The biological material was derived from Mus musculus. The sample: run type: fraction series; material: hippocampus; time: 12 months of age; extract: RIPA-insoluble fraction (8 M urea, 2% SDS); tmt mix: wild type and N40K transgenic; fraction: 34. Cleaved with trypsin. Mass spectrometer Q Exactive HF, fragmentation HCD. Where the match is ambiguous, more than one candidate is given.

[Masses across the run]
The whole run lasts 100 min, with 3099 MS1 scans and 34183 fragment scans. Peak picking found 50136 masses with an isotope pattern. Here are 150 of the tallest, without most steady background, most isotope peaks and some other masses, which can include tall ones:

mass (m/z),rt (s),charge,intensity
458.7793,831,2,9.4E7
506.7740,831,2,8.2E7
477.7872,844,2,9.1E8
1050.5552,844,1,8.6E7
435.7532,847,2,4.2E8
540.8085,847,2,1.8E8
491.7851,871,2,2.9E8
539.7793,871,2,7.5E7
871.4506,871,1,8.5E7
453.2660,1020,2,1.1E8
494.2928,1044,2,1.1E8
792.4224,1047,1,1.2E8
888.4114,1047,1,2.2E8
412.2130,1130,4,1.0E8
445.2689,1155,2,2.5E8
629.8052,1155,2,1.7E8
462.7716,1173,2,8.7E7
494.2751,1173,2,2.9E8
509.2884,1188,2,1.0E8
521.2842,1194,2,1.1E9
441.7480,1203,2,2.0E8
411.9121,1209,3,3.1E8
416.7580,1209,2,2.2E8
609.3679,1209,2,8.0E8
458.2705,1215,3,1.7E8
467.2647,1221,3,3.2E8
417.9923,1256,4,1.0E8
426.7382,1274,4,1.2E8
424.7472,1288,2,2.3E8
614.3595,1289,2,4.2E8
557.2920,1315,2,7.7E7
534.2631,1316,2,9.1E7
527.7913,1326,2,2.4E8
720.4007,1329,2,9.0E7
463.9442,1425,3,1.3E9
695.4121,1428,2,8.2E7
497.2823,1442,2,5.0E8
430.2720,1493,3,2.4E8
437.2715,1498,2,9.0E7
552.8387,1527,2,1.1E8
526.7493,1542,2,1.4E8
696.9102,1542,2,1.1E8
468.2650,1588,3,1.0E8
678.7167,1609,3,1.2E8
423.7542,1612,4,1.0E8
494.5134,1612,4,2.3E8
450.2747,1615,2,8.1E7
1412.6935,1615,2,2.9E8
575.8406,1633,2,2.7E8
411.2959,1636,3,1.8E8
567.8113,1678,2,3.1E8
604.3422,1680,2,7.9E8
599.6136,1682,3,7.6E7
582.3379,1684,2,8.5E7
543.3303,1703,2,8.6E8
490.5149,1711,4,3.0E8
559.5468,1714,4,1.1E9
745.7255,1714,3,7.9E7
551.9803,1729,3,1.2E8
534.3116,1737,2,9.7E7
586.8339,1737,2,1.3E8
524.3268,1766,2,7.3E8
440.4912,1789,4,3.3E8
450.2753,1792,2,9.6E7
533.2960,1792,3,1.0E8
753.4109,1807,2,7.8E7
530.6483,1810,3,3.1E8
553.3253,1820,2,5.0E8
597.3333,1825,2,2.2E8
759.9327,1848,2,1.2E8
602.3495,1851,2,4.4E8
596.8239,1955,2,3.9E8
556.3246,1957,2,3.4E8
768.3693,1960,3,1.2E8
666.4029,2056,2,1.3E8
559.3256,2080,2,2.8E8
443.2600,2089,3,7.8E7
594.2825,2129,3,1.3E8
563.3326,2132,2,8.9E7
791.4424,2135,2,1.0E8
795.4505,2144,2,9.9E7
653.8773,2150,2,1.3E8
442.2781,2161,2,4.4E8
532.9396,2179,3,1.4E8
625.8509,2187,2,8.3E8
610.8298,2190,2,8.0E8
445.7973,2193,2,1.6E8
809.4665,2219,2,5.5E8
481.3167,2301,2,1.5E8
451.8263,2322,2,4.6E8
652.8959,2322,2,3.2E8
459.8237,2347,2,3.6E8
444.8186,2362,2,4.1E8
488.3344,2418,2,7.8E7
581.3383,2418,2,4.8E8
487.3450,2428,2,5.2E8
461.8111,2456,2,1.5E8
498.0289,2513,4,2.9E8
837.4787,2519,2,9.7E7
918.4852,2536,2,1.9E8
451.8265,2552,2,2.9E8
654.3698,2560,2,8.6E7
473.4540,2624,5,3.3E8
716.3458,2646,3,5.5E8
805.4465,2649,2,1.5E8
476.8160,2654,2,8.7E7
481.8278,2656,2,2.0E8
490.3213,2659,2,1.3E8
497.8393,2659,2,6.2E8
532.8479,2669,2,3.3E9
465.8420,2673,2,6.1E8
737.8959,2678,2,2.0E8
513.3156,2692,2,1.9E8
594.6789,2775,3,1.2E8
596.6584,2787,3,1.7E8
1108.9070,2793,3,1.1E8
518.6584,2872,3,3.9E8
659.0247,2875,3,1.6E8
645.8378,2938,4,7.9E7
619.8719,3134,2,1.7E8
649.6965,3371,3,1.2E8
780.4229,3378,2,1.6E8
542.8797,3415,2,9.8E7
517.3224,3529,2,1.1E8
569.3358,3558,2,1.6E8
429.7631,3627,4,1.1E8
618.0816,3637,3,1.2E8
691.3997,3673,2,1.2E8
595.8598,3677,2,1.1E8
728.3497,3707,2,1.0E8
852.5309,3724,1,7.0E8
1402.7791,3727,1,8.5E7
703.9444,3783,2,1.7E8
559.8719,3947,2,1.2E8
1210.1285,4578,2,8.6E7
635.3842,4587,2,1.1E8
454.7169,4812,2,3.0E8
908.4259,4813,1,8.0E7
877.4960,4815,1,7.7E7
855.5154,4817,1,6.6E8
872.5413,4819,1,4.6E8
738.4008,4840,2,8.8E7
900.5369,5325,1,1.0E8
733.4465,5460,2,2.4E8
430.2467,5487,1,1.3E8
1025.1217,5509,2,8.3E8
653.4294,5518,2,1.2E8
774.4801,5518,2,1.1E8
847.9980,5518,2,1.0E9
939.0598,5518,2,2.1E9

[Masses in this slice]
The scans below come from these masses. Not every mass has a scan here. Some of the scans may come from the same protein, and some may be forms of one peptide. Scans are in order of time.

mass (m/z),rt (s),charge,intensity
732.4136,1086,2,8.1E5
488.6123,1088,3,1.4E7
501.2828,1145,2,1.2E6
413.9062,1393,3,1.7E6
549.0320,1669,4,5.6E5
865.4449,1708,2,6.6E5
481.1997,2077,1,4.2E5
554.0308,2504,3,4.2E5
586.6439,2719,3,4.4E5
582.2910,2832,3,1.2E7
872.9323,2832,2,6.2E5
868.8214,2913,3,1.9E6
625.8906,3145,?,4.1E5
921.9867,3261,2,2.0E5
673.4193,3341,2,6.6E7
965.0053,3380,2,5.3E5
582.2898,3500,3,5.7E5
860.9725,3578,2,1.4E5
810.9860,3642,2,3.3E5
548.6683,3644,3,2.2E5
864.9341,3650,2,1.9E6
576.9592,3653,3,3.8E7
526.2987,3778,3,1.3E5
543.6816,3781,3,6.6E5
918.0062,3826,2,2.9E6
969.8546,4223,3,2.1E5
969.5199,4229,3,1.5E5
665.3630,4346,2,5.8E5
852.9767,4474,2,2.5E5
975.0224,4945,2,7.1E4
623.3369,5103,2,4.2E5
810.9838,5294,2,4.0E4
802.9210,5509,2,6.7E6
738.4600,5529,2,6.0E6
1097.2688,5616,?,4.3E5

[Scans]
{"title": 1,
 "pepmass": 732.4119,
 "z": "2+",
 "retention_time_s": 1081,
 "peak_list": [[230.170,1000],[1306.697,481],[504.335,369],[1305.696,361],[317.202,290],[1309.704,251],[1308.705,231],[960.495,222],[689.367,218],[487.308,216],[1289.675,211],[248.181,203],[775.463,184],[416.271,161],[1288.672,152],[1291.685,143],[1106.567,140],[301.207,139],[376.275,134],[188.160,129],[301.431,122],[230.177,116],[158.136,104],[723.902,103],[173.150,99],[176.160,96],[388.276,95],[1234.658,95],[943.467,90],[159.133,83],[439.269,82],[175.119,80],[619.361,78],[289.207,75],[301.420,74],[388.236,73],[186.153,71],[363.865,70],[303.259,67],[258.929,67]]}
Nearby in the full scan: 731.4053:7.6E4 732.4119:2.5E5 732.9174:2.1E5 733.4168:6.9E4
Putative peptide: (tmt)-SVASDRDQK(tmt) [good, 90%]
Source protein: XK-related protein 4 (Xkr4, Q5GH67)
Assigned peaks: 230.170 is intact tag, 504.335 is y2, 317.202 is b1, 960.495 is b7, 689.367 is b5, 487.308 is b3, 775.463 is y4, 416.271 is b2, 376.275 is y1, 723.902 is parent-17^2, 388.276 is a2, 943.467 is b7-17, 619.361 is y3, 289.207 is a1, 388.236 is y4^2

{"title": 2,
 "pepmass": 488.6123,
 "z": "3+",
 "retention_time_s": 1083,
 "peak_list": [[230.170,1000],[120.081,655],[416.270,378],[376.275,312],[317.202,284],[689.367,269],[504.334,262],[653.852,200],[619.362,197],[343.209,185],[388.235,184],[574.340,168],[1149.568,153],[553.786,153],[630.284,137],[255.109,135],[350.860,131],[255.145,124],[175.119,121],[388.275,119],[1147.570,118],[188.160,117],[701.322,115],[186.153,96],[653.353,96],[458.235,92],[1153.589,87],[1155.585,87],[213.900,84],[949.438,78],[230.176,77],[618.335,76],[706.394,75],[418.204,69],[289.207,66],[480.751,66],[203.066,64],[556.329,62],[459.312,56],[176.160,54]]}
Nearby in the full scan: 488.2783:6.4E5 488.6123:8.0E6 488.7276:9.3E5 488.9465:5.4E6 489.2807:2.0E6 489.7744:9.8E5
The same neutral mass as scan 1, in a different charge state and at about the same time. Recurring here: that scan's b1, b2, b5, y1, y2, y3 and y4^2.
Putative peptide: (tmt)-SVASDRDQK(tmt) [firm, 99%]
Source protein: XK-related protein 4 (Xkr4, Q5GH67)
Assigned peaks: 230.170 is intact tag, 416.270 is b2, 376.275 is y1, 317.202 is b1, 689.367 is b5, 504.334 is y2, 619.362 is y3, 388.235 is y4^2, 574.340 is b4, 388.275 is a2, 289.207 is a1, 480.751 is b7^2, 556.329 is b4-18, 459.312 is a3

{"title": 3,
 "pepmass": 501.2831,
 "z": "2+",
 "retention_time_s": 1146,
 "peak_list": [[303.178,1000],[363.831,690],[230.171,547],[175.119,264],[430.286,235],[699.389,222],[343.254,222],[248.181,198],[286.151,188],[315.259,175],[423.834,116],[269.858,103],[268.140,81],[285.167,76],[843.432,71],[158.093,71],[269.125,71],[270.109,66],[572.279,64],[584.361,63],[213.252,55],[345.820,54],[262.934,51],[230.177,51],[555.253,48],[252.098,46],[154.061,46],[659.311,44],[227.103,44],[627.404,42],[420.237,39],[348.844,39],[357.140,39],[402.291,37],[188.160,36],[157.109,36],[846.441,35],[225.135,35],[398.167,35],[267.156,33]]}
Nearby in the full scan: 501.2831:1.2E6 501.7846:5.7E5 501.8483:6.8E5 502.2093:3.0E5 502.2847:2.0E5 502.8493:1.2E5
Putative peptide: (tmt)-ISPGDQR [firm, 99%]
Source protein: Neural proliferation differentiation and control protein 1 (Npdc1, Q64322)
Assigned peaks: 303.178 is y2, 230.171 is intact tag, 175.119 is y1, 430.286 is b2, 699.389 is b5, 343.254 is b1, 286.151 is y2-17, 315.259 is a1, 285.167 is y2-18, 158.093 is y1-17, 270.109 is internal-PGD, 572.279 is y5, 584.361 is b4, 555.253 is y5-17, 659.311 is y6, 357.140 is internal-SPGD, 402.291 is a2, 157.109 is y1-18, 398.167 is internal-PGDQ

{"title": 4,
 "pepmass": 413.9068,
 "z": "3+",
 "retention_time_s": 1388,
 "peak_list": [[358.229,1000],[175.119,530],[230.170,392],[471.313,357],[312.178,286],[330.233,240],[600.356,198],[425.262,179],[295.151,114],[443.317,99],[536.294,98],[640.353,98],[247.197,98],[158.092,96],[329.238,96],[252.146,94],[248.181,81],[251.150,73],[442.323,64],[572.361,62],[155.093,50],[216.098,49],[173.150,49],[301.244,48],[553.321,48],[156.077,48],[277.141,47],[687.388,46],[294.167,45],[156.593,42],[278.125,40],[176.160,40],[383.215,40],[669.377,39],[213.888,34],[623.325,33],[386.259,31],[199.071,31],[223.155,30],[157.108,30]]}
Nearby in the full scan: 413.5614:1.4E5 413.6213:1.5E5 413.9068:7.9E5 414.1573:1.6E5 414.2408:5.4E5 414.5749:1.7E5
Putative peptide: (tmt)-QLESQLHR [firm, 99%]
Source protein: Dystrophin (Dmd, P11531)
Assigned peaks: 358.229 is b1, 175.119 is y1, 230.170 is intact tag, 471.313 is b2, 312.178 is y2, 330.233 is a1, 600.356 is b3, 425.262 is y3, 295.151 is y2-17, 443.317 is a2, 536.294 is y4-17, 640.353 is y5, 158.092 is y1-17, 251.150 is internal-LH, 572.361 is a3, 216.098 is internal-SQ, 553.321 is y4, 687.388 is b4, 294.167 is y2-18, 156.593 is y2^2, 669.377 is b4-18, 623.325 is y5-17, 223.155 is internal-LH-28, 157.108 is y1-18

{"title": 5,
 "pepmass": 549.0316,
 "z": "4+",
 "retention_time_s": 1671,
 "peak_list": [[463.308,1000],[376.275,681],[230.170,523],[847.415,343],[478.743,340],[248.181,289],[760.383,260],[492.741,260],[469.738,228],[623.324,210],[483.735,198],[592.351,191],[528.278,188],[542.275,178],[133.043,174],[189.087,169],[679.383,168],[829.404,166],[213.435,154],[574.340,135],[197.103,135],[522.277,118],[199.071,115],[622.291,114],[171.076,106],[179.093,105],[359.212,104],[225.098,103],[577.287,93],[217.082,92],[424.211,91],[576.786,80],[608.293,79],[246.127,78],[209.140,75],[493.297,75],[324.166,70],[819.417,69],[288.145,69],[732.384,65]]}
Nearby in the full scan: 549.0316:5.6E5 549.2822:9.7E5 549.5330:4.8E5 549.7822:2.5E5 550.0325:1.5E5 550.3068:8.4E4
Putative peptide: (tmt)-EYTHSHVC(cam)ISASESK(tmt) [firm, 99%]
Source protein: Kinesin-like protein KIF1A (Kif1a, P33173)
Assigned peaks: 463.308 is y2, 376.275 is y1, 230.170 is intact tag, 847.415 is b5, 760.383 is b4, 492.741 is b6^2, 623.324 is b3, 483.735 is b6-18^2, 592.351 is y3, 542.275 is b7^2, 133.043 is immonium C(cam), 189.087 is internal-SE-28, 679.383 is y4, 829.404 is b5-18, 574.340 is y3-18, 197.103 is internal-HS-28, 522.277 is b2, 199.071 is internal-SE-18, 622.291 is b8^2, 359.212 is b1, 225.098 is internal-HS, 217.082 is internal-SE, 424.211 is b5^2, 324.166 is internal-SHV, 819.417 is a5, 732.384 is a4

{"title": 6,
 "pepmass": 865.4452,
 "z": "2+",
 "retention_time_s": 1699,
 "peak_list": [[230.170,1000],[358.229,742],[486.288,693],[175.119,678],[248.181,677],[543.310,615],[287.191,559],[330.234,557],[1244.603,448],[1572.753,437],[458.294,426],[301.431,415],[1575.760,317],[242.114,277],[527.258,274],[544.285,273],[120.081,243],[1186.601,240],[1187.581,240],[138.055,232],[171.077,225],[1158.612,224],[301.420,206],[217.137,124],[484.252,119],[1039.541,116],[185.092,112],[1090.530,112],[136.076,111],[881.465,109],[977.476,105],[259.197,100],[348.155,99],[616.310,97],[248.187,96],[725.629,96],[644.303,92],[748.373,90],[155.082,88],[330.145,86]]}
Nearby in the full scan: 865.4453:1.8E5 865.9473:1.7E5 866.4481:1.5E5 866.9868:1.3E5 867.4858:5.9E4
Putative peptide: (tmt)-GAQGPP(ox)GATGFP(ox)GAAGR [fair, 75%]; else something unlisted [speculative, 25%]
Source protein: Collagen alpha-1(II) chain (Col2a1, P28481), if the peptide is right
Assigned peaks: 230.170 is intact tag, 358.229 is b2, 486.288 is b3, 175.119 is y1, 543.310 is b4, 287.191 is b1, 330.234 is a2, 1244.603 is y14, 458.294 is a3, 242.114 is internal-P(ox)GA, 527.258 is y6-17, 544.285 is y6, 120.081 is immonium F, 1186.601 is b11, 1187.581 is y13, 171.077 is internal-P(ox)G, 1158.612 is a11, 1039.541 is b10, 1090.530 is y12, 881.465 is b8, 977.476 is y11, 259.197 is a1, 748.373 is y8, 155.082 is internal-GP

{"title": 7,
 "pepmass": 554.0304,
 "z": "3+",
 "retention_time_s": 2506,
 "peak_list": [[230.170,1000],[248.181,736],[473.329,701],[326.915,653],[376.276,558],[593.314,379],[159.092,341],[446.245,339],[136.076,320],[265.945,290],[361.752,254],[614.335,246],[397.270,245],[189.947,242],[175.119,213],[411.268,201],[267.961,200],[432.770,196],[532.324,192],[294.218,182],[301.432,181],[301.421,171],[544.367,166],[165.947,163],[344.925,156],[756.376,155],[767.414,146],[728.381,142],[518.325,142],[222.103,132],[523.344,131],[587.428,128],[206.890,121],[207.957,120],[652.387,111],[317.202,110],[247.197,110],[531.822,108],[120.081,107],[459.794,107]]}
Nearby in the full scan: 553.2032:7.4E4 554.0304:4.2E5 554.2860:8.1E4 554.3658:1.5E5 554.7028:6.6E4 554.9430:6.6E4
Putative peptide: (tmt)-K(tmt)YAPVVAPK(tmt) [firm, 99%]
Source protein: Lipoma-preferred partner homolog (Lpp, Q8BFW7)
Assigned peaks: 230.170 is intact tag, 473.329 is y2, 376.276 is y1, 136.076 is immonium Y, 411.268 is b3^2, 294.218 is b1^2, 544.367 is y3, 587.428 is b1, 459.794 is b4^2

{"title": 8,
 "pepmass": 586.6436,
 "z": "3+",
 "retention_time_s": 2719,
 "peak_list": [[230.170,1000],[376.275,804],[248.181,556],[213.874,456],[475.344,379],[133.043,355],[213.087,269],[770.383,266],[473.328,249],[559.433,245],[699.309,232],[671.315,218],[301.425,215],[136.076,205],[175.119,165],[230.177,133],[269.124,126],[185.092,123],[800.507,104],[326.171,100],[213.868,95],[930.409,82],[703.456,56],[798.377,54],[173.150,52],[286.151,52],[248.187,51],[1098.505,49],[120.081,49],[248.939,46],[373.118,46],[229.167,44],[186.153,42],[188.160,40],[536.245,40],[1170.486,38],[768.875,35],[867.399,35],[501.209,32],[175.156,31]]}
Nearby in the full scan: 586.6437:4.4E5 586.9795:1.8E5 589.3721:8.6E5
Putative peptide: ERYSYVC(cam)PDLVK(tmt) [firm, 99%]
Source protein: Actin-related protein 3 (Actr3, Q99JY9)
Assigned peaks: 230.170 is intact tag, 376.275 is y1, 475.344 is y2, 133.043 is immonium C(cam), 770.383 is a6, 699.309 is b5, 671.315 is a5, 136.076 is immonium Y, 269.124 is b2-17, 800.507 is y5, 326.171 is internal-PDL, 703.456 is y4, 798.377 is b6, 286.151 is b2, 373.118 is internal-C(cam)PD, 536.245 is b4, 1170.486 is b9

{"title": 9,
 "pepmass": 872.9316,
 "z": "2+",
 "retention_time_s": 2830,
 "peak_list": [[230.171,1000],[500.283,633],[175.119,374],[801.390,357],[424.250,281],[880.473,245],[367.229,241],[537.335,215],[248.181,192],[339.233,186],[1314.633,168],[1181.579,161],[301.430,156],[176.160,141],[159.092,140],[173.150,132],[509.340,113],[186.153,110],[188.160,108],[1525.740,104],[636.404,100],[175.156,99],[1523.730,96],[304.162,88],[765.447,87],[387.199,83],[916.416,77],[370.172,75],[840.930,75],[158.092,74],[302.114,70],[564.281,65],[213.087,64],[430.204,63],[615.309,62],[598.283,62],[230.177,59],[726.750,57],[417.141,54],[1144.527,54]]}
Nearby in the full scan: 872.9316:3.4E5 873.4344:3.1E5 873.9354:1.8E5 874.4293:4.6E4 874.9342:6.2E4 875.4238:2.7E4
Putative peptide: (tmt)-HGIVEDWDLM(ox)ER [firm, 99%]
Source protein: Actin-related protein 3 (Actr3, Q99JY9) (or a close relative)
Assigned peaks: 230.171 is intact tag, 500.283 is y4-64, 175.119 is y1, 801.390 is y6-64, 424.250 is b2, 880.473 is b6, 367.229 is b1, 537.335 is b3, 339.233 is a1, 1314.633 is y11-64, 1181.579 is b8, 159.092 is immonium W, 509.340 is a3, 636.404 is b4, 304.162 is y2, 765.447 is b5, 387.199 is y3-64, 916.416 is y7-64, 840.930 is parent-64^2, 158.092 is y1-17, 564.281 is y4, 615.309 is y5-64, 417.141 is internal-DWD, 1144.527 is y9-64

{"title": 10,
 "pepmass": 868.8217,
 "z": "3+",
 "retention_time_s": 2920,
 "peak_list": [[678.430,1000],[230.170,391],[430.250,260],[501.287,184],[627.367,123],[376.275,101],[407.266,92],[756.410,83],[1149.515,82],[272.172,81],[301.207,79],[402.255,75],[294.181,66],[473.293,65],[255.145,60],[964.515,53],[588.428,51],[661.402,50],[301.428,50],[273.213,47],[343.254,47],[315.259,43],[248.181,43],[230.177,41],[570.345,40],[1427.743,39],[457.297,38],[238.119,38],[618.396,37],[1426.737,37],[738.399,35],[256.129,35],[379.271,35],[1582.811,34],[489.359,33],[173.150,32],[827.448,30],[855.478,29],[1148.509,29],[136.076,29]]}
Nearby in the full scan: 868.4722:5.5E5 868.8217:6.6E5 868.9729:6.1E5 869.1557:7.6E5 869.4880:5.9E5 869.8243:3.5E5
Putative peptide: (tmt)-AEAPGTVSSAAEGPK(tmt)DPPVLPR [good, 90%]
Source protein: NudC domain-containing protein 3 (Nudcd3, Q8R1N4)
Assigned peaks: 678.430 is y6, 230.170 is intact tag, 430.250 is b2, 501.287 is b3, 627.367 is internal-GPK(tmt)D, 407.266 is internal-PPVL, 756.410 is b6, 272.172 is y2, 301.207 is b1, 402.255 is a2, 294.181 is internal-PPV, 473.293 is a3, 255.145 is y2-17, 661.402 is y6-17, 273.213 is a1, 570.345 is internal-PK(tmt)D, 238.119 is internal-PGT-18, 738.399 is b6-18, 256.129 is internal-PGT, 855.478 is b7

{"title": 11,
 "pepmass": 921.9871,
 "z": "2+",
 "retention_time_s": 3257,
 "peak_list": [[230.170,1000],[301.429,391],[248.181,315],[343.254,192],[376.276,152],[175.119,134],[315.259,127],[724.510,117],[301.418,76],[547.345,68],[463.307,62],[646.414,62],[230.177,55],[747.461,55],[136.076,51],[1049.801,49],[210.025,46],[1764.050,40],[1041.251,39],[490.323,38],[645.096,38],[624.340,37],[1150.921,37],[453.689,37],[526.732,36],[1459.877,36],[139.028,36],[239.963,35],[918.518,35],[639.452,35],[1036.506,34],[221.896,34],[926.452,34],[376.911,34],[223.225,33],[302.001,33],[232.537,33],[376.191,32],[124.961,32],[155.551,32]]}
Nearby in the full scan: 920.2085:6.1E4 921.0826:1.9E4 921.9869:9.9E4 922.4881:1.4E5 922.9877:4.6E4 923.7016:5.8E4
Putative peptide: (tmt)-LFGVTGNC(cam)AAC(cam)SK(tmt) [firm, 99%]
Source protein: LIM domain only protein 3 (Lmo3, Q8BZL8)
Assigned peaks: 230.170 is intact tag, 343.254 is b1, 376.276 is y1, 315.259 is a1, 547.345 is b3, 463.307 is y2, 646.414 is b4, 747.461 is b5, 490.323 is b2, 918.518 is b7

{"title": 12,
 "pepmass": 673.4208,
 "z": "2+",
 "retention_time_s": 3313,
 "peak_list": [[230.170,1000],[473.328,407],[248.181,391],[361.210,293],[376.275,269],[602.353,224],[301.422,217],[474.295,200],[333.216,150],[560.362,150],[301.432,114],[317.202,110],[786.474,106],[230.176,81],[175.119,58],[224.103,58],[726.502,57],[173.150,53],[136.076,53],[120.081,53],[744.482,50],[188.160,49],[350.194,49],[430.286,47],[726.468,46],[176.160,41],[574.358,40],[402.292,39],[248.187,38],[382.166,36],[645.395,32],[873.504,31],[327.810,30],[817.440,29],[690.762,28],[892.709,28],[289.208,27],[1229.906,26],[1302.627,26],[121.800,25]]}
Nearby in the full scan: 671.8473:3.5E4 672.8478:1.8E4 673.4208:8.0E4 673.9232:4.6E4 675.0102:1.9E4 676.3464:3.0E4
Putative peptide: (tmt)-MLQALSPK(tmt) [fair, 80%]; else (tmt)-MLQAISPK(tmt) [speculative, 20%]
Mass alone cannot separate the I and L versions.
Source protein: Choline-phosphate cytidylyltransferase B (Pcyt1b, Q811Q9) (or a close relative)
Assigned peaks (first sequence): 230.170 is intact tag, 473.328 is y2, 361.210 is b1, 376.275 is y1, 602.353 is b3, 474.295 is b2, 333.216 is a1, 560.362 is y3, 786.474 is b5, 744.482 is y5, 726.468 is y5-18, 574.358 is a3, 873.504 is b6

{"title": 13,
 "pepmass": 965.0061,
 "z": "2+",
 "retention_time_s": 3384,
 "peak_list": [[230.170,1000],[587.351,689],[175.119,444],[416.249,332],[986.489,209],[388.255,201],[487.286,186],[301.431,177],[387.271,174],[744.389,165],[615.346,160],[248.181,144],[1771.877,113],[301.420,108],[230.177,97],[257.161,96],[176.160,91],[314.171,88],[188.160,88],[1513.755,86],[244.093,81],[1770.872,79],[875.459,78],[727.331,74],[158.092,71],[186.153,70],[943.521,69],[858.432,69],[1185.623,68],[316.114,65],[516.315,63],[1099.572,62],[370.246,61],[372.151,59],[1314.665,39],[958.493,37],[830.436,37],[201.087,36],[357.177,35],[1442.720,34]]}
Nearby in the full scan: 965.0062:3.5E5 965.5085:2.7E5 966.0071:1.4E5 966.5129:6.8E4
Putative peptide: (tmt)-WAQENQIQDAELVR [firm, 99%]
Source protein: Ryanodine receptor 3 (Ryr3, A2AGL3)
Assigned peaks: 230.170 is intact tag, 587.351 is y5, 175.119 is y1, 416.249 is b1, 986.489 is b6, 388.255 is a1, 487.286 is b2, 387.271 is y3, 744.389 is b4, 615.346 is b3, 257.161 is y2-17, 314.171 is internal-AEL, 1513.755 is y13, 244.093 is internal-EN, 158.092 is y1-17, 943.521 is y8, 858.432 is b5, 1185.623 is y10, 316.114 is internal-DAE, 516.315 is y4, 1099.572 is b7, 370.246 is y3-17, 372.151 is internal-QEN, 1314.665 is y11, 958.493 is a6, 830.436 is y7, 201.087 is internal-AE, 357.177 is internal-IQD, 1442.720 is y12

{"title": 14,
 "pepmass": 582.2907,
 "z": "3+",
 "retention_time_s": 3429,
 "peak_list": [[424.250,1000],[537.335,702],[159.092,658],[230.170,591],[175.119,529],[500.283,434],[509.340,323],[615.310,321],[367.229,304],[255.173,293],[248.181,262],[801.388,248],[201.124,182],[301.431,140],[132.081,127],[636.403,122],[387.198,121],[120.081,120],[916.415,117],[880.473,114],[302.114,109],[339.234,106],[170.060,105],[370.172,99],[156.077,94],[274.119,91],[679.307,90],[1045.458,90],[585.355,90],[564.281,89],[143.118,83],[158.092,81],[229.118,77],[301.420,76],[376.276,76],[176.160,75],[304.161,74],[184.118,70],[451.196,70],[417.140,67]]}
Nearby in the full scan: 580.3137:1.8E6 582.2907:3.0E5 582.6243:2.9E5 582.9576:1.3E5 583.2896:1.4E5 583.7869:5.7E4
The same neutral mass as scan 9, at another charge, but 10 min later. Recurring here: that scan's b1, b2, b3, b4, b6, y1, y2 and y4.
Putative peptide: (tmt)-HGIVEDWDLM(ox)ER [firm, 99%]
Source protein: Actin-related protein 3 (Actr3, Q99JY9) (or a close relative)
Assigned peaks: 424.250 is b2, 537.335 is b3, 159.092 is immonium W, 230.170 is intact tag, 175.119 is y1, 500.283 is y4-64, 509.340 is a3, 615.310 is y5-64, 367.229 is b1, 801.388 is y6-64, 201.124 is internal-VE-28, 636.403 is b4, 387.198 is y3-64, 916.415 is y7-64, 880.473 is b6, 302.114 is internal-DW, 339.234 is a1, 274.119 is internal-DW-28, 679.307 is y5, 1045.458 is y8-64, 564.281 is y4, 158.092 is y1-17, 229.118 is internal-VE, 304.161 is y2, 184.118 is b1^2, 451.196 is y3, 417.140 is internal-DWD

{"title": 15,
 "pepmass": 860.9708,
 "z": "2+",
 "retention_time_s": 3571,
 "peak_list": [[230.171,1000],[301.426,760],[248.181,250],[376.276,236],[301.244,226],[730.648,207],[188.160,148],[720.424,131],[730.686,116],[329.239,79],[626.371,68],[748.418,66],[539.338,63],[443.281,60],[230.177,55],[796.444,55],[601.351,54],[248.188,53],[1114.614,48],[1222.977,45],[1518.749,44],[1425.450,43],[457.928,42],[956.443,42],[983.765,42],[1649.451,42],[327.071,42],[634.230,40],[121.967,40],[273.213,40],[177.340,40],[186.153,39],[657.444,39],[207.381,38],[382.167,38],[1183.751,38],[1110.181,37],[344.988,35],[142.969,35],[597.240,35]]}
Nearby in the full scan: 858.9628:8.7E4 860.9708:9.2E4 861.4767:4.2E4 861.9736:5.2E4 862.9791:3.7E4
Putative peptide: (tmt)-VNTGFLM(ox)SSYK(tmt) [firm, 99%]
Source protein: Arpin (Arpin, Q9D0A3)
Assigned peaks: 230.171 is intact tag, 376.276 is y1, 301.244 is a1, 720.424 is a5, 329.239 is b1, 626.371 is y3, 748.418 is b5, 539.338 is y2, 443.281 is b2, 796.444 is y5-64, 601.351 is b4

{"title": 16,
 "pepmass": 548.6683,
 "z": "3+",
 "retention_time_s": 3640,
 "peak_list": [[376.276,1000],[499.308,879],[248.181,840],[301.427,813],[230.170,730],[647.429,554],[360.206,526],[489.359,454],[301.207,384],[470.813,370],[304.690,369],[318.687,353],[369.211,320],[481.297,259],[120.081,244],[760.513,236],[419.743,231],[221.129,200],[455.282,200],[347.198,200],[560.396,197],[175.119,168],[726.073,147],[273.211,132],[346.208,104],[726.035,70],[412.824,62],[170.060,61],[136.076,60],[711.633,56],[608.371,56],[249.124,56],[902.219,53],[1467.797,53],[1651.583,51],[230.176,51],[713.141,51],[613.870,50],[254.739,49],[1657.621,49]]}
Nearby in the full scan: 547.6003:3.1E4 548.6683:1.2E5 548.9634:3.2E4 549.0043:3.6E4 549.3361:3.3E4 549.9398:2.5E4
Putative peptide: (tmt)-APTHTFLSALK(tmt) [firm, 99%]
Source protein: Protein 4.2 (Epb42, P49222)
Assigned peaks: 376.276 is y1, 499.308 is b3, 230.170 is intact tag, 647.429 is y4, 360.206 is b5-18^2, 489.359 is y2, 301.207 is b1, 318.687 is b4^2, 369.211 is b5^2, 481.297 is b3-18, 120.081 is immonium F, 760.513 is y5, 221.129 is internal-TF-28, 560.396 is y3, 273.211 is a1, 249.124 is internal-TF

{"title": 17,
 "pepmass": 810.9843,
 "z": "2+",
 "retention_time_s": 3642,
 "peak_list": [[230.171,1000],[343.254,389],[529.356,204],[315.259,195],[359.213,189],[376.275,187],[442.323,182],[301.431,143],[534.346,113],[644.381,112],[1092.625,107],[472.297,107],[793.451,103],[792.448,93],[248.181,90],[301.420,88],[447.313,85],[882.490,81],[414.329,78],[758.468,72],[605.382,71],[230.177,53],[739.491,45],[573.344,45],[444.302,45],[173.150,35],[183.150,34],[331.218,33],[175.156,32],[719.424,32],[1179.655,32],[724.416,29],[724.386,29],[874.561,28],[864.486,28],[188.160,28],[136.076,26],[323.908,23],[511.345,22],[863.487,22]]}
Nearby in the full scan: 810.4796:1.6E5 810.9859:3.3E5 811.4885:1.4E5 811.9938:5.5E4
Putative peptide: (tmt)-LVSPLYNASAK(tmt) [good, 90%]
Source protein: MAM domain-containing glycosylphosphatidylinositol anchor protein 1 (Mdga1, Q0PMG2)
Assigned peaks: 230.171 is intact tag, 343.254 is b1, 529.356 is b3, 315.259 is a1, 376.275 is y1, 442.323 is b2, 534.346 is y3, 1092.625 is y8, 447.313 is y2, 882.490 is y6, 414.329 is a2, 605.382 is y4, 739.491 is b5, 719.424 is y5, 1179.655 is y9, 136.076 is immonium Y, 511.345 is b3-18

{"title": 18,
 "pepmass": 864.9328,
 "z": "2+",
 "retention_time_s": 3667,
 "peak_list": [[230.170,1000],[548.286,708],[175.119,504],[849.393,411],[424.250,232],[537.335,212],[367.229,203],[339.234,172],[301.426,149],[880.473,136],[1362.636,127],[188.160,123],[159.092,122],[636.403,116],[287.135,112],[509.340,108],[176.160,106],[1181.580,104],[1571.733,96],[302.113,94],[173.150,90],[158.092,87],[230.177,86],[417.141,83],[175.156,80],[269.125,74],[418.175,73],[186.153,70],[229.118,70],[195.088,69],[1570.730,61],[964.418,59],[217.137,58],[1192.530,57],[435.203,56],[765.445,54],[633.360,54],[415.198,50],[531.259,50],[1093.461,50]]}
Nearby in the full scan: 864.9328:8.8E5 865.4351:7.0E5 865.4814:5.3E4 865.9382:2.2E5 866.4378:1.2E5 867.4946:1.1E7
Against scan 9, this peptide measures about 16.00 Da lighter. The peaks in common include scan 9's b1, b2, b3, b4, b5, b6, b8 and y1. Moved by the same mass: scan 9's y4 to 548.286.
Putative peptide: (tmt)-HGIVEDWDLMER [firm, 99%]
Source protein: Actin-related protein 3 (Actr3, Q99JY9) (or a close relative)
Assigned peaks: 230.170 is intact tag, 548.286 is y4, 175.119 is y1, 849.393 is y6, 424.250 is b2, 537.335 is b3, 367.229 is b1, 339.234 is a1, 880.473 is b6, 1362.636 is y11, 159.092 is immonium W, 636.403 is b4, 287.135 is y2-17, 509.340 is a3, 1181.580 is b8, 302.113 is internal-DW, 158.092 is y1-17, 417.141 is internal-DWD, 418.175 is y3-17, 229.118 is internal-VE, 964.418 is y7, 1192.530 is y9, 435.203 is y3, 765.445 is b5, 415.198 is internal-WDL, 531.259 is y4-17, 1093.461 is y8

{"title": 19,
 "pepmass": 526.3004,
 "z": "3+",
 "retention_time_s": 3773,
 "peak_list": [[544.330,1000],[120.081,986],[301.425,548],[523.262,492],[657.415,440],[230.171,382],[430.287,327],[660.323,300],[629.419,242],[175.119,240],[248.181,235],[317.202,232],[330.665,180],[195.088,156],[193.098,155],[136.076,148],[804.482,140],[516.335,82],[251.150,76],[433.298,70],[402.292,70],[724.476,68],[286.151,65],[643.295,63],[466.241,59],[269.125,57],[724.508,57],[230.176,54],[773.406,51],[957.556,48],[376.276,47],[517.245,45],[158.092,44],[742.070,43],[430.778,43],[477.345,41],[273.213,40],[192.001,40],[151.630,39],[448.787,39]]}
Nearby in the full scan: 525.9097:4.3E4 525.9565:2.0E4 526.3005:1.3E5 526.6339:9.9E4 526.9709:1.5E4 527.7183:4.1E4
Putative peptide: (tmt)-SINLFLHGYQR [firm, 99%]
Source protein: Ryanodine receptor 3 (Ryr3, A2AGL3)
Assigned peaks: 544.330 is b3, 120.081 is immonium F, 523.262 is y4, 657.415 is b4, 230.171 is intact tag, 430.287 is b2, 660.323 is y5, 629.419 is a4, 175.119 is y1, 317.202 is b1, 330.665 is y5^2, 195.088 is internal-HG, 136.076 is immonium Y, 804.482 is b5, 516.335 is a3, 251.150 is internal-LH, 402.292 is a2, 286.151 is y2-17, 643.295 is y5-17, 466.241 is y3, 773.406 is y6, 158.092 is y1-17

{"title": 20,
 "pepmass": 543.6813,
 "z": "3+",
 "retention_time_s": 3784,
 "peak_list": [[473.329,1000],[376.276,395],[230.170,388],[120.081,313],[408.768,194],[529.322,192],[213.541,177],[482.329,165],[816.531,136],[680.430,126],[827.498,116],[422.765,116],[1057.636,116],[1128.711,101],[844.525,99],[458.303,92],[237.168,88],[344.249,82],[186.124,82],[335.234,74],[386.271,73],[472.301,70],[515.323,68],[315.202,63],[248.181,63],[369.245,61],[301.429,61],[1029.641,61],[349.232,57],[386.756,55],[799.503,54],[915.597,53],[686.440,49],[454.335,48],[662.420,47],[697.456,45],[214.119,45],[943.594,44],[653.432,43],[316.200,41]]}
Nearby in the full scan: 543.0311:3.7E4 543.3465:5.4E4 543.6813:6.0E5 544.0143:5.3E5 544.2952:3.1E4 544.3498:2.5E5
Putative peptide: (tmt)-RLPTFVNVPK(tmt) [firm, 99%]
Source protein: Ryanodine receptor 3 (Ryr3, A2AGL3)
Assigned peaks: 473.329 is y2, 376.276 is y1, 230.170 is intact tag, 120.081 is immonium F, 529.322 is b7^2, 482.329 is b2-17, 816.531 is a5, 680.430 is b4-17, 827.498 is b5-17, 422.765 is b5^2, 1057.636 is b7, 844.525 is b5, 237.168 is y2^2, 186.124 is internal-VN-28, 386.271 is b1, 472.301 is b6^2, 1029.641 is a7, 349.232 is b4^2, 915.597 is a6, 686.440 is y4, 697.456 is b4, 214.119 is internal-VN, 943.594 is b6

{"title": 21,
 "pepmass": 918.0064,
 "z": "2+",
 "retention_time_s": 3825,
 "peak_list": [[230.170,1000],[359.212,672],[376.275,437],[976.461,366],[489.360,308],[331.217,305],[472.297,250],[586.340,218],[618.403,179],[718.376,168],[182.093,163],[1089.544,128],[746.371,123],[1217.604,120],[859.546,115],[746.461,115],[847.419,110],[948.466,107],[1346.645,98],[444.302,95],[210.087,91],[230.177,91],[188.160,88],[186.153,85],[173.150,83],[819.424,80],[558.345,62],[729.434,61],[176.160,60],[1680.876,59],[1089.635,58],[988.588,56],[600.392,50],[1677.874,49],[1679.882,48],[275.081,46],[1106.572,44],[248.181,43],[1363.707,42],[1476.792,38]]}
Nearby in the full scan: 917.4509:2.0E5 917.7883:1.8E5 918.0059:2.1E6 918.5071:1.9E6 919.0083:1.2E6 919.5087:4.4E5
Putative peptide: (tmt)-ELNC(cam)TELQELK(tmt) [firm, 99%]
Source protein: TBC1 domain family member 24 (Tbc1d24, Q3UUG6)
Assigned peaks: 230.170 is intact tag, 359.212 is b1, 376.275 is y1, 976.461 is b6, 489.360 is y2, 331.217 is a1, 472.297 is b2, 586.340 is b3, 618.403 is y3, 718.376 is a4, 1089.544 is b7, 746.371 is b4, 1217.604 is b8, 859.546 is y5, 746.461 is y4, 847.419 is b5, 948.466 is a6, 1346.645 is b9, 444.302 is a2, 819.424 is a5, 558.345 is a3, 729.434 is y4-17, 1089.635 is y7, 988.588 is y6, 600.392 is y3-18, 275.081 is internal-NC(cam), 1363.707 is y9, 1476.792 is y10

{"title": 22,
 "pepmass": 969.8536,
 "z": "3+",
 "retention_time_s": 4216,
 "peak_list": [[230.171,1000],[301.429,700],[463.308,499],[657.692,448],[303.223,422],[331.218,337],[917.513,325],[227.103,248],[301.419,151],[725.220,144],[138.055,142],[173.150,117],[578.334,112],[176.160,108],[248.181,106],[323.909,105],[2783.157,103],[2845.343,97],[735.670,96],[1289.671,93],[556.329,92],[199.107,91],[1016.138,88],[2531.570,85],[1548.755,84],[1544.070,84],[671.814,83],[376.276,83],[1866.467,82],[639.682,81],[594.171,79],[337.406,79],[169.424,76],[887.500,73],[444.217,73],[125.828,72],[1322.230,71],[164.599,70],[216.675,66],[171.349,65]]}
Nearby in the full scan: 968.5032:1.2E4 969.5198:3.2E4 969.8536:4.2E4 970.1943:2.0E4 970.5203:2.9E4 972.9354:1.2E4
Putative peptide: (tmt)-TPQPC(cam)SRPASPEPELLPELDSK(tmt) isolated at M+1 [good, 90%]
Source protein: Kinesin-like protein KIF1A (Kif1a, P33173)
Assigned peaks: 230.171 is intact tag, 463.308 is y2, 303.223 is a1, 331.218 is b1, 917.513 is y6, 578.334 is y3, 556.329 is b3, 376.276 is y1

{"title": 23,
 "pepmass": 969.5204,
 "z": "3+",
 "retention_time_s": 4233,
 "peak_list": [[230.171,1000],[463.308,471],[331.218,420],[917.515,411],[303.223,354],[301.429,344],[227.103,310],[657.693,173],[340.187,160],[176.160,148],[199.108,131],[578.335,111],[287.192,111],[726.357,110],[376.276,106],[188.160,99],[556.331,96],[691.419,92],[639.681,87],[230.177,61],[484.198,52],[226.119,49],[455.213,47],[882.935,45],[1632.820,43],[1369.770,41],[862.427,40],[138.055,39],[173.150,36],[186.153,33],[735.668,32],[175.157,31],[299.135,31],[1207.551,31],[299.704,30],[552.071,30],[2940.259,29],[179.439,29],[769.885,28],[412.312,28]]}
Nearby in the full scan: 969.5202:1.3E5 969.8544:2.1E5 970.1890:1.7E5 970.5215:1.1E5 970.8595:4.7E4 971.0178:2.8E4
Putative peptide: (tmt)-TPQPC(cam)SRPASPEPELLPELDSK(tmt) [good, 90%]
Source protein: Kinesin-like protein KIF1A (Kif1a, P33173)
Assigned peaks: 230.171 is intact tag, 463.308 is y2, 331.218 is b1, 917.515 is y6, 303.223 is a1, 340.187 is internal-PEL, 578.335 is y3, 376.276 is y1, 556.331 is b3, 691.419 is y4, 455.213 is internal-PELD, 1369.770 is y10

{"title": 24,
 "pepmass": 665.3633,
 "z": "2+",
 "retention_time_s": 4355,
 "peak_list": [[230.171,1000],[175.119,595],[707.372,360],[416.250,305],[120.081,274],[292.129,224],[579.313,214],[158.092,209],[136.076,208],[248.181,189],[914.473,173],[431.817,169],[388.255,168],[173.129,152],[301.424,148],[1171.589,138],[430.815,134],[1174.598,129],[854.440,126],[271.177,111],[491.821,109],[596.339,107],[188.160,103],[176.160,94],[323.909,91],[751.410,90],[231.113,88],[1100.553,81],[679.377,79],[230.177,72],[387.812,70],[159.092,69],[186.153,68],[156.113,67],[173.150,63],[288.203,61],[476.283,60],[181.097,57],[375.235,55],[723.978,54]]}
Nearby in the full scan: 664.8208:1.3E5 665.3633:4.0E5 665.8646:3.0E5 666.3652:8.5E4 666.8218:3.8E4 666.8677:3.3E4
Putative peptide: (tmt)-WYQFTSLR [firm, 99%]
Source protein: Kinesin-like protein KIF1A (Kif1a, P33173)
Assigned peaks: 230.171 is intact tag, 175.119 is y1, 707.372 is b3, 416.250 is b1, 120.081 is immonium F, 292.129 is internal-YQ, 579.313 is b2, 158.092 is y1-17, 136.076 is immonium Y, 914.473 is y7, 388.255 is a1, 854.440 is b4, 271.177 is y2-17, 751.410 is y6, 679.377 is a3, 159.092 is immonium W, 288.203 is y2, 476.283 is y4, 375.235 is y3

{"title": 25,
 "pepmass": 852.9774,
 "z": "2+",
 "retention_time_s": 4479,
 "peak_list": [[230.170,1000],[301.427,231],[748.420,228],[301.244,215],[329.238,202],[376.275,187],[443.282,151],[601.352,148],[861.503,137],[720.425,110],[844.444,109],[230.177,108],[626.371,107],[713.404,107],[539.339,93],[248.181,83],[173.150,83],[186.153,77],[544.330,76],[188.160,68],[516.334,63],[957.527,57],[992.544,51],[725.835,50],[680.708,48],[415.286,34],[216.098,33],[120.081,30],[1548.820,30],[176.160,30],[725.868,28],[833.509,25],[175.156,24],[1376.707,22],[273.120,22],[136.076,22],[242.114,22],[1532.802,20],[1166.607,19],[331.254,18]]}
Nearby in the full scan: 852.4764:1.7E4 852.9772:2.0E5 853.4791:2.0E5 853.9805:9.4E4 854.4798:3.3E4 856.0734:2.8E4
Relative to scan 15, this peptide measures about 15.99 Da lighter. The peaks in common include that scan's b1, b2, b4, b5, y1, y2 and y3.
Putative peptide: (tmt)-VNTGFLMSSYK(tmt) [firm, 99%]
Source protein: Arpin (Arpin, Q9D0A3)
Assigned peaks: 230.170 is intact tag, 748.420 is b5, 301.244 is a1, 329.238 is b1, 376.275 is y1, 443.282 is b2, 601.352 is b4, 861.503 is b6, 720.425 is a5, 844.444 is y5, 626.371 is y3, 713.404 is y4, 539.339 is y2, 544.330 is b3, 516.334 is a3, 957.527 is y6, 992.544 is b7, 415.286 is a2, 216.098 is internal-NT, 120.081 is immonium F, 833.509 is a6, 1376.707 is y10, 273.120 is internal-NTG, 136.076 is immonium Y, 1166.607 is b9

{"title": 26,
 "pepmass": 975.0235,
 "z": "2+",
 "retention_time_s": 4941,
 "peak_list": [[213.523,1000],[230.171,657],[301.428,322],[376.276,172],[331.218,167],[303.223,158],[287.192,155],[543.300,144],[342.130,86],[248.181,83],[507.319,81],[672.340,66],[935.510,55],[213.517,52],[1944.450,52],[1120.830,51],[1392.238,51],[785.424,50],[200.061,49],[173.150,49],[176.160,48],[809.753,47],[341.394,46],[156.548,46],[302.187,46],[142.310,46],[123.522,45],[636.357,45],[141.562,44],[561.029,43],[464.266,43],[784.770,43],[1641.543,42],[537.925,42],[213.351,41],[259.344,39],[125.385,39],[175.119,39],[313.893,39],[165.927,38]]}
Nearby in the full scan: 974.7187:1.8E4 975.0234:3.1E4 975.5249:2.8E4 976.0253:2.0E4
Putative peptide: (tmt)-TPDELQTAVEEMK(tmt) [firm, 99%]
Source protein: Dystrophin (Dmd, P11531)
Assigned peaks: 230.171 is intact tag, 376.276 is y1, 331.218 is b1, 303.223 is a1, 543.300 is b3, 342.130 is internal-PDE, 507.319 is y2, 672.340 is b4, 935.510 is y6, 785.424 is b5, 636.357 is y3

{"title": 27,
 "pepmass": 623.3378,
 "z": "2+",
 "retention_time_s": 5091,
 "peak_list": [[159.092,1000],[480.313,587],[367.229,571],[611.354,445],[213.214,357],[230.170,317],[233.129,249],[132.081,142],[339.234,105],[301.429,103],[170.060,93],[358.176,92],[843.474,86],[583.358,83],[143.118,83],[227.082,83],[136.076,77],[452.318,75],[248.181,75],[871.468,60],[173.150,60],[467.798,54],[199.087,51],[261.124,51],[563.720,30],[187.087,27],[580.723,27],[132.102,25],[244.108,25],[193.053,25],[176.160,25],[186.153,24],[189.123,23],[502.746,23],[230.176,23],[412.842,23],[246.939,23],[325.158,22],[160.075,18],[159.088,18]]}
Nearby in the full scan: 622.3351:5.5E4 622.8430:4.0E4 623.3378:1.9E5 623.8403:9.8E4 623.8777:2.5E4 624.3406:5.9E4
Putative peptide: (tmt)-HLMPYWGI [firm, 99%]
Source protein: Dual specificity protein phosphatase 14 (Dusp14, Q9JLY7)
Assigned peaks: 159.092 is immonium W, 480.313 is b2, 367.229 is b1, 611.354 is b3, 230.170 is intact tag, 233.129 is internal-PY-28, 339.234 is a1, 843.474 is a5, 583.358 is a3, 136.076 is immonium Y, 452.318 is a2, 871.468 is b5, 261.124 is internal-PY, 132.102 is y1, 244.108 is internal-WG, 189.123 is y2

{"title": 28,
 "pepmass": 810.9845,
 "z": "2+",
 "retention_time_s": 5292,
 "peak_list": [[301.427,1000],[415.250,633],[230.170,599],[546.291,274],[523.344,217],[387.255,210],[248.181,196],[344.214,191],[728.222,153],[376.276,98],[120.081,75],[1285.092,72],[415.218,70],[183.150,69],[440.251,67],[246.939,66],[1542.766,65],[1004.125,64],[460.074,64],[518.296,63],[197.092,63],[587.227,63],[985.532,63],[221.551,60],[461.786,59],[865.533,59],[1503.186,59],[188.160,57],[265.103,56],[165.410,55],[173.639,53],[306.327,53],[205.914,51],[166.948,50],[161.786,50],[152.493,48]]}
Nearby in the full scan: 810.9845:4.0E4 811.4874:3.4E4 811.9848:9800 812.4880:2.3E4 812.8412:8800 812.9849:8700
Putative peptide: (tmt)-NAMPLSAAIFK(tmt) [firm, 99%]
Source protein: Ryanodine receptor 3 (Ryr3, A2AGL3)
Assigned peaks: 415.250 is b2, 230.170 is intact tag, 546.291 is b3, 523.344 is y2, 387.255 is a2, 344.214 is b1, 376.276 is y1, 120.081 is immonium F, 440.251 is internal-PLSAA, 518.296 is a3, 985.532 is b8, 865.533 is y6

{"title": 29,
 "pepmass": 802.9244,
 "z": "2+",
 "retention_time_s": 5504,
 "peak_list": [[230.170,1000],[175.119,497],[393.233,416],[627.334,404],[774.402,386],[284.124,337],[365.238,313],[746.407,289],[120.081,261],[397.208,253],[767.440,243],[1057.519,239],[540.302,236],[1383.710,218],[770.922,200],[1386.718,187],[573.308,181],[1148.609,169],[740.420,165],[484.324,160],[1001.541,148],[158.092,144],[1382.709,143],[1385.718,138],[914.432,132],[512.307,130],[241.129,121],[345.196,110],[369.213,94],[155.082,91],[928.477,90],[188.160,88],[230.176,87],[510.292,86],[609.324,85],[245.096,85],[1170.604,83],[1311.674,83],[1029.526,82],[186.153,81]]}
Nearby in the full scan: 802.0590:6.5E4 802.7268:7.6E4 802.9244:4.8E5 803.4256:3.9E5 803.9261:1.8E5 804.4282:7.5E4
Putative peptide: (tmt)-YFSFPGELLM(ox)R [firm, 99%]
Source protein: Excitatory amino acid transporter 1 (Slc1a3, P56564) (or a close relative)
Assigned peaks: 230.170 is intact tag, 175.119 is y1, 393.233 is b1, 627.334 is b3, 774.402 is b4, 284.124 is internal-PGE, 365.238 is a1, 746.407 is a4, 120.081 is immonium F, 397.208 is internal-PGEL, 767.440 is y7-64, 1057.519 is b7, 540.302 is b2, 770.922 is parent-64^2, 1148.609 is y10-64, 484.324 is y4-64, 1001.541 is y9-64, 158.092 is y1-17, 512.307 is a2, 928.477 is b6, 510.292 is internal-PGELL, 609.324 is b3-18, 1170.604 is b8, 1029.526 is a7

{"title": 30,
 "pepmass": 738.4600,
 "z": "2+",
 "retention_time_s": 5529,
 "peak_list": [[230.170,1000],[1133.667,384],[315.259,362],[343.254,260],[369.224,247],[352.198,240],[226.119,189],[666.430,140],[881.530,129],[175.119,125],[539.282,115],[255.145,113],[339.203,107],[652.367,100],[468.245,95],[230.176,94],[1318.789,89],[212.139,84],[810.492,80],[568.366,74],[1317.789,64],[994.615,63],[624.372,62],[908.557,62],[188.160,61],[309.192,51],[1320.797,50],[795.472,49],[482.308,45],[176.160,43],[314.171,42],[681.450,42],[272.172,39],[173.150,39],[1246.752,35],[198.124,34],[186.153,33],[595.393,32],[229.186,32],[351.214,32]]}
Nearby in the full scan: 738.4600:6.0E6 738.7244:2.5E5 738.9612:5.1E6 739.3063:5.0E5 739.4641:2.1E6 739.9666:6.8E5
Putative peptide: (tmt)-LPQLEALLPPR [firm, 99%]
Source protein: DnaJ homolog subfamily A member 4 (Dnaja4, Q9JMC3)
Assigned peaks: 230.170 is intact tag, 1133.667 is y10, 315.259 is a1, 343.254 is b1, 369.224 is y3, 352.198 is y3-17, 226.119 is internal-PQ, 666.430 is y6, 881.530 is b6, 175.119 is y1, 539.282 is internal-PQLEA, 255.145 is y2-17, 339.203 is internal-PQL, 652.367 is internal-PQLEAL, 468.245 is internal-PQLE, 810.492 is b5, 568.366 is b3, 994.615 is b7, 908.557 is y8, 795.472 is y7, 482.308 is y4, 314.171 is internal-LEA, 681.450 is b4, 272.172 is y2, 198.124 is internal-PQ-28, 595.393 is y5, 351.214 is y3-18

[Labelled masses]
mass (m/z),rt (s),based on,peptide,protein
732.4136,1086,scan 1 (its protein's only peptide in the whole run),(tmt)-SVASDRDQK(tmt),Xkr4 (rests on one peptide)
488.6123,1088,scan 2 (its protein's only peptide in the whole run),(tmt)-SVASDRDQK(tmt),Xkr4 (rests on one peptide)
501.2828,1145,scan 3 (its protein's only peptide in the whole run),(tmt)-ISPGDQR,Npdc1 (rests on one peptide)
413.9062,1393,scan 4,(tmt)-QLESQLHR,Dmd
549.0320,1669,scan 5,(tmt)-EYTHSHVC(cam)ISASESK(tmt),Kif1a
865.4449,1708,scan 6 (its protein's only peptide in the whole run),(tmt)-GAQGPP(ox)GATGFP(ox)GAAGR (uncertain),"Col2a1, if the peptide is right (rests on one peptide)"
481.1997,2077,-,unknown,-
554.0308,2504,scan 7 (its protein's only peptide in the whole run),(tmt)-K(tmt)YAPVVAPK(tmt),Lpp (rests on one peptide)
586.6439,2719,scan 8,ERYSYVC(cam)PDLVK(tmt),Actr3
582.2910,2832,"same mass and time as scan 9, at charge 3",(tmt)-HGIVEDWDLM(ox)ER,Actr3 (or a close relative)
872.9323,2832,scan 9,(tmt)-HGIVEDWDLM(ox)ER,Actr3 (or a close relative)
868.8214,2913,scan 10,(tmt)-AEAPGTVSSAAEGPK(tmt)DPPVLPR,Nudcd3
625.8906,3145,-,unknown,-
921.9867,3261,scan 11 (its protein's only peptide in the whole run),(tmt)-LFGVTGNC(cam)AAC(cam)SK(tmt),Lmo3 (rests on one peptide)
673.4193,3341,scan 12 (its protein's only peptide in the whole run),(tmt)-MLQALSPK(tmt) (I or L uncertain),Pcyt1b (or a close relative) (rests on one peptide)
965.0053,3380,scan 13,(tmt)-WAQENQIQDAELVR,Ryr3
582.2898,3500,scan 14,(tmt)-HGIVEDWDLM(ox)ER,Actr3 (or a close relative)
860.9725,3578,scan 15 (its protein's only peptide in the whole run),(tmt)-VNTGFLM(ox)SSYK(tmt),Arpin (rests on one peptide)
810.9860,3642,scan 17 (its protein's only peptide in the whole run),(tmt)-LVSPLYNASAK(tmt),Mdga1 (rests on one peptide)
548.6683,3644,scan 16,(tmt)-APTHTFLSALK(tmt),Epb42
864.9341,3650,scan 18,(tmt)-HGIVEDWDLMER,Actr3 (or a close relative)
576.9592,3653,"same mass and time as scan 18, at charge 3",(tmt)-HGIVEDWDLMER,Actr3 (or a close relative)
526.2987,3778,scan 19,(tmt)-SINLFLHGYQR,Ryr3
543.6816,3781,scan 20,(tmt)-RLPTFVNVPK(tmt),Ryr3
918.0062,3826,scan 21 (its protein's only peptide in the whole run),(tmt)-ELNC(cam)TELQELK(tmt),Tbc1d24 (rests on one peptide)
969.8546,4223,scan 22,(tmt)-TPQPC(cam)SRPASPEPELLPELDSK(tmt) isolated at M+1,Kif1a
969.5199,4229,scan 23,(tmt)-TPQPC(cam)SRPASPEPELLPELDSK(tmt),Kif1a
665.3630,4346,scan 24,(tmt)-WYQFTSLR,Kif1a
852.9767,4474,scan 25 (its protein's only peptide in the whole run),(tmt)-VNTGFLMSSYK(tmt),Arpin (rests on one peptide)
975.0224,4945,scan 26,(tmt)-TPDELQTAVEEMK(tmt),Dmd
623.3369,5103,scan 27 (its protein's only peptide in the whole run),(tmt)-HLMPYWGI,Dusp14 (rests on one peptide)
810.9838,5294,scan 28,(tmt)-NAMPLSAAIFK(tmt),Ryr3
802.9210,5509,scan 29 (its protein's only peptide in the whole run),(tmt)-YFSFPGELLM(ox)R,Slc1a3 (or a close relative) (rests on one peptide)
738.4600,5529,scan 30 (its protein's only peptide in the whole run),(tmt)-LPQLEALLPPR,Dnaja4 (rests on one peptide)
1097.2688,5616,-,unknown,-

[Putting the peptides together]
- Scans 4 and 26: 2 peptides of Dystrophin (Dmd, P11531). These scans cover residues 1191-1203 and 3578-3585 of its 3678 residues.
- Scans 5, 22, 23 and 24: 3 peptides of Kinesin-like protein KIF1A (Kif1a, P33173). These scans cover residues 716-723, 1471-1485 and 1528-1549 of its 1695 residues.
- Scans 8, 9, 14 and 18: 2 peptides of Actin-related protein 3 (Actr3, Q99JY9). These scans cover residues 80-91 and 229-240 of its 418 residues. 1 of the peptides could also come from a close relative.
- Scans 13, 19, 20 and 28: 4 peptides of Ryanodine receptor 3 (Ryr3, A2AGL3). These scans cover residues 1240-1249, 1466-1476, 1966-1979 and 3497-3507 of its 4863 residues.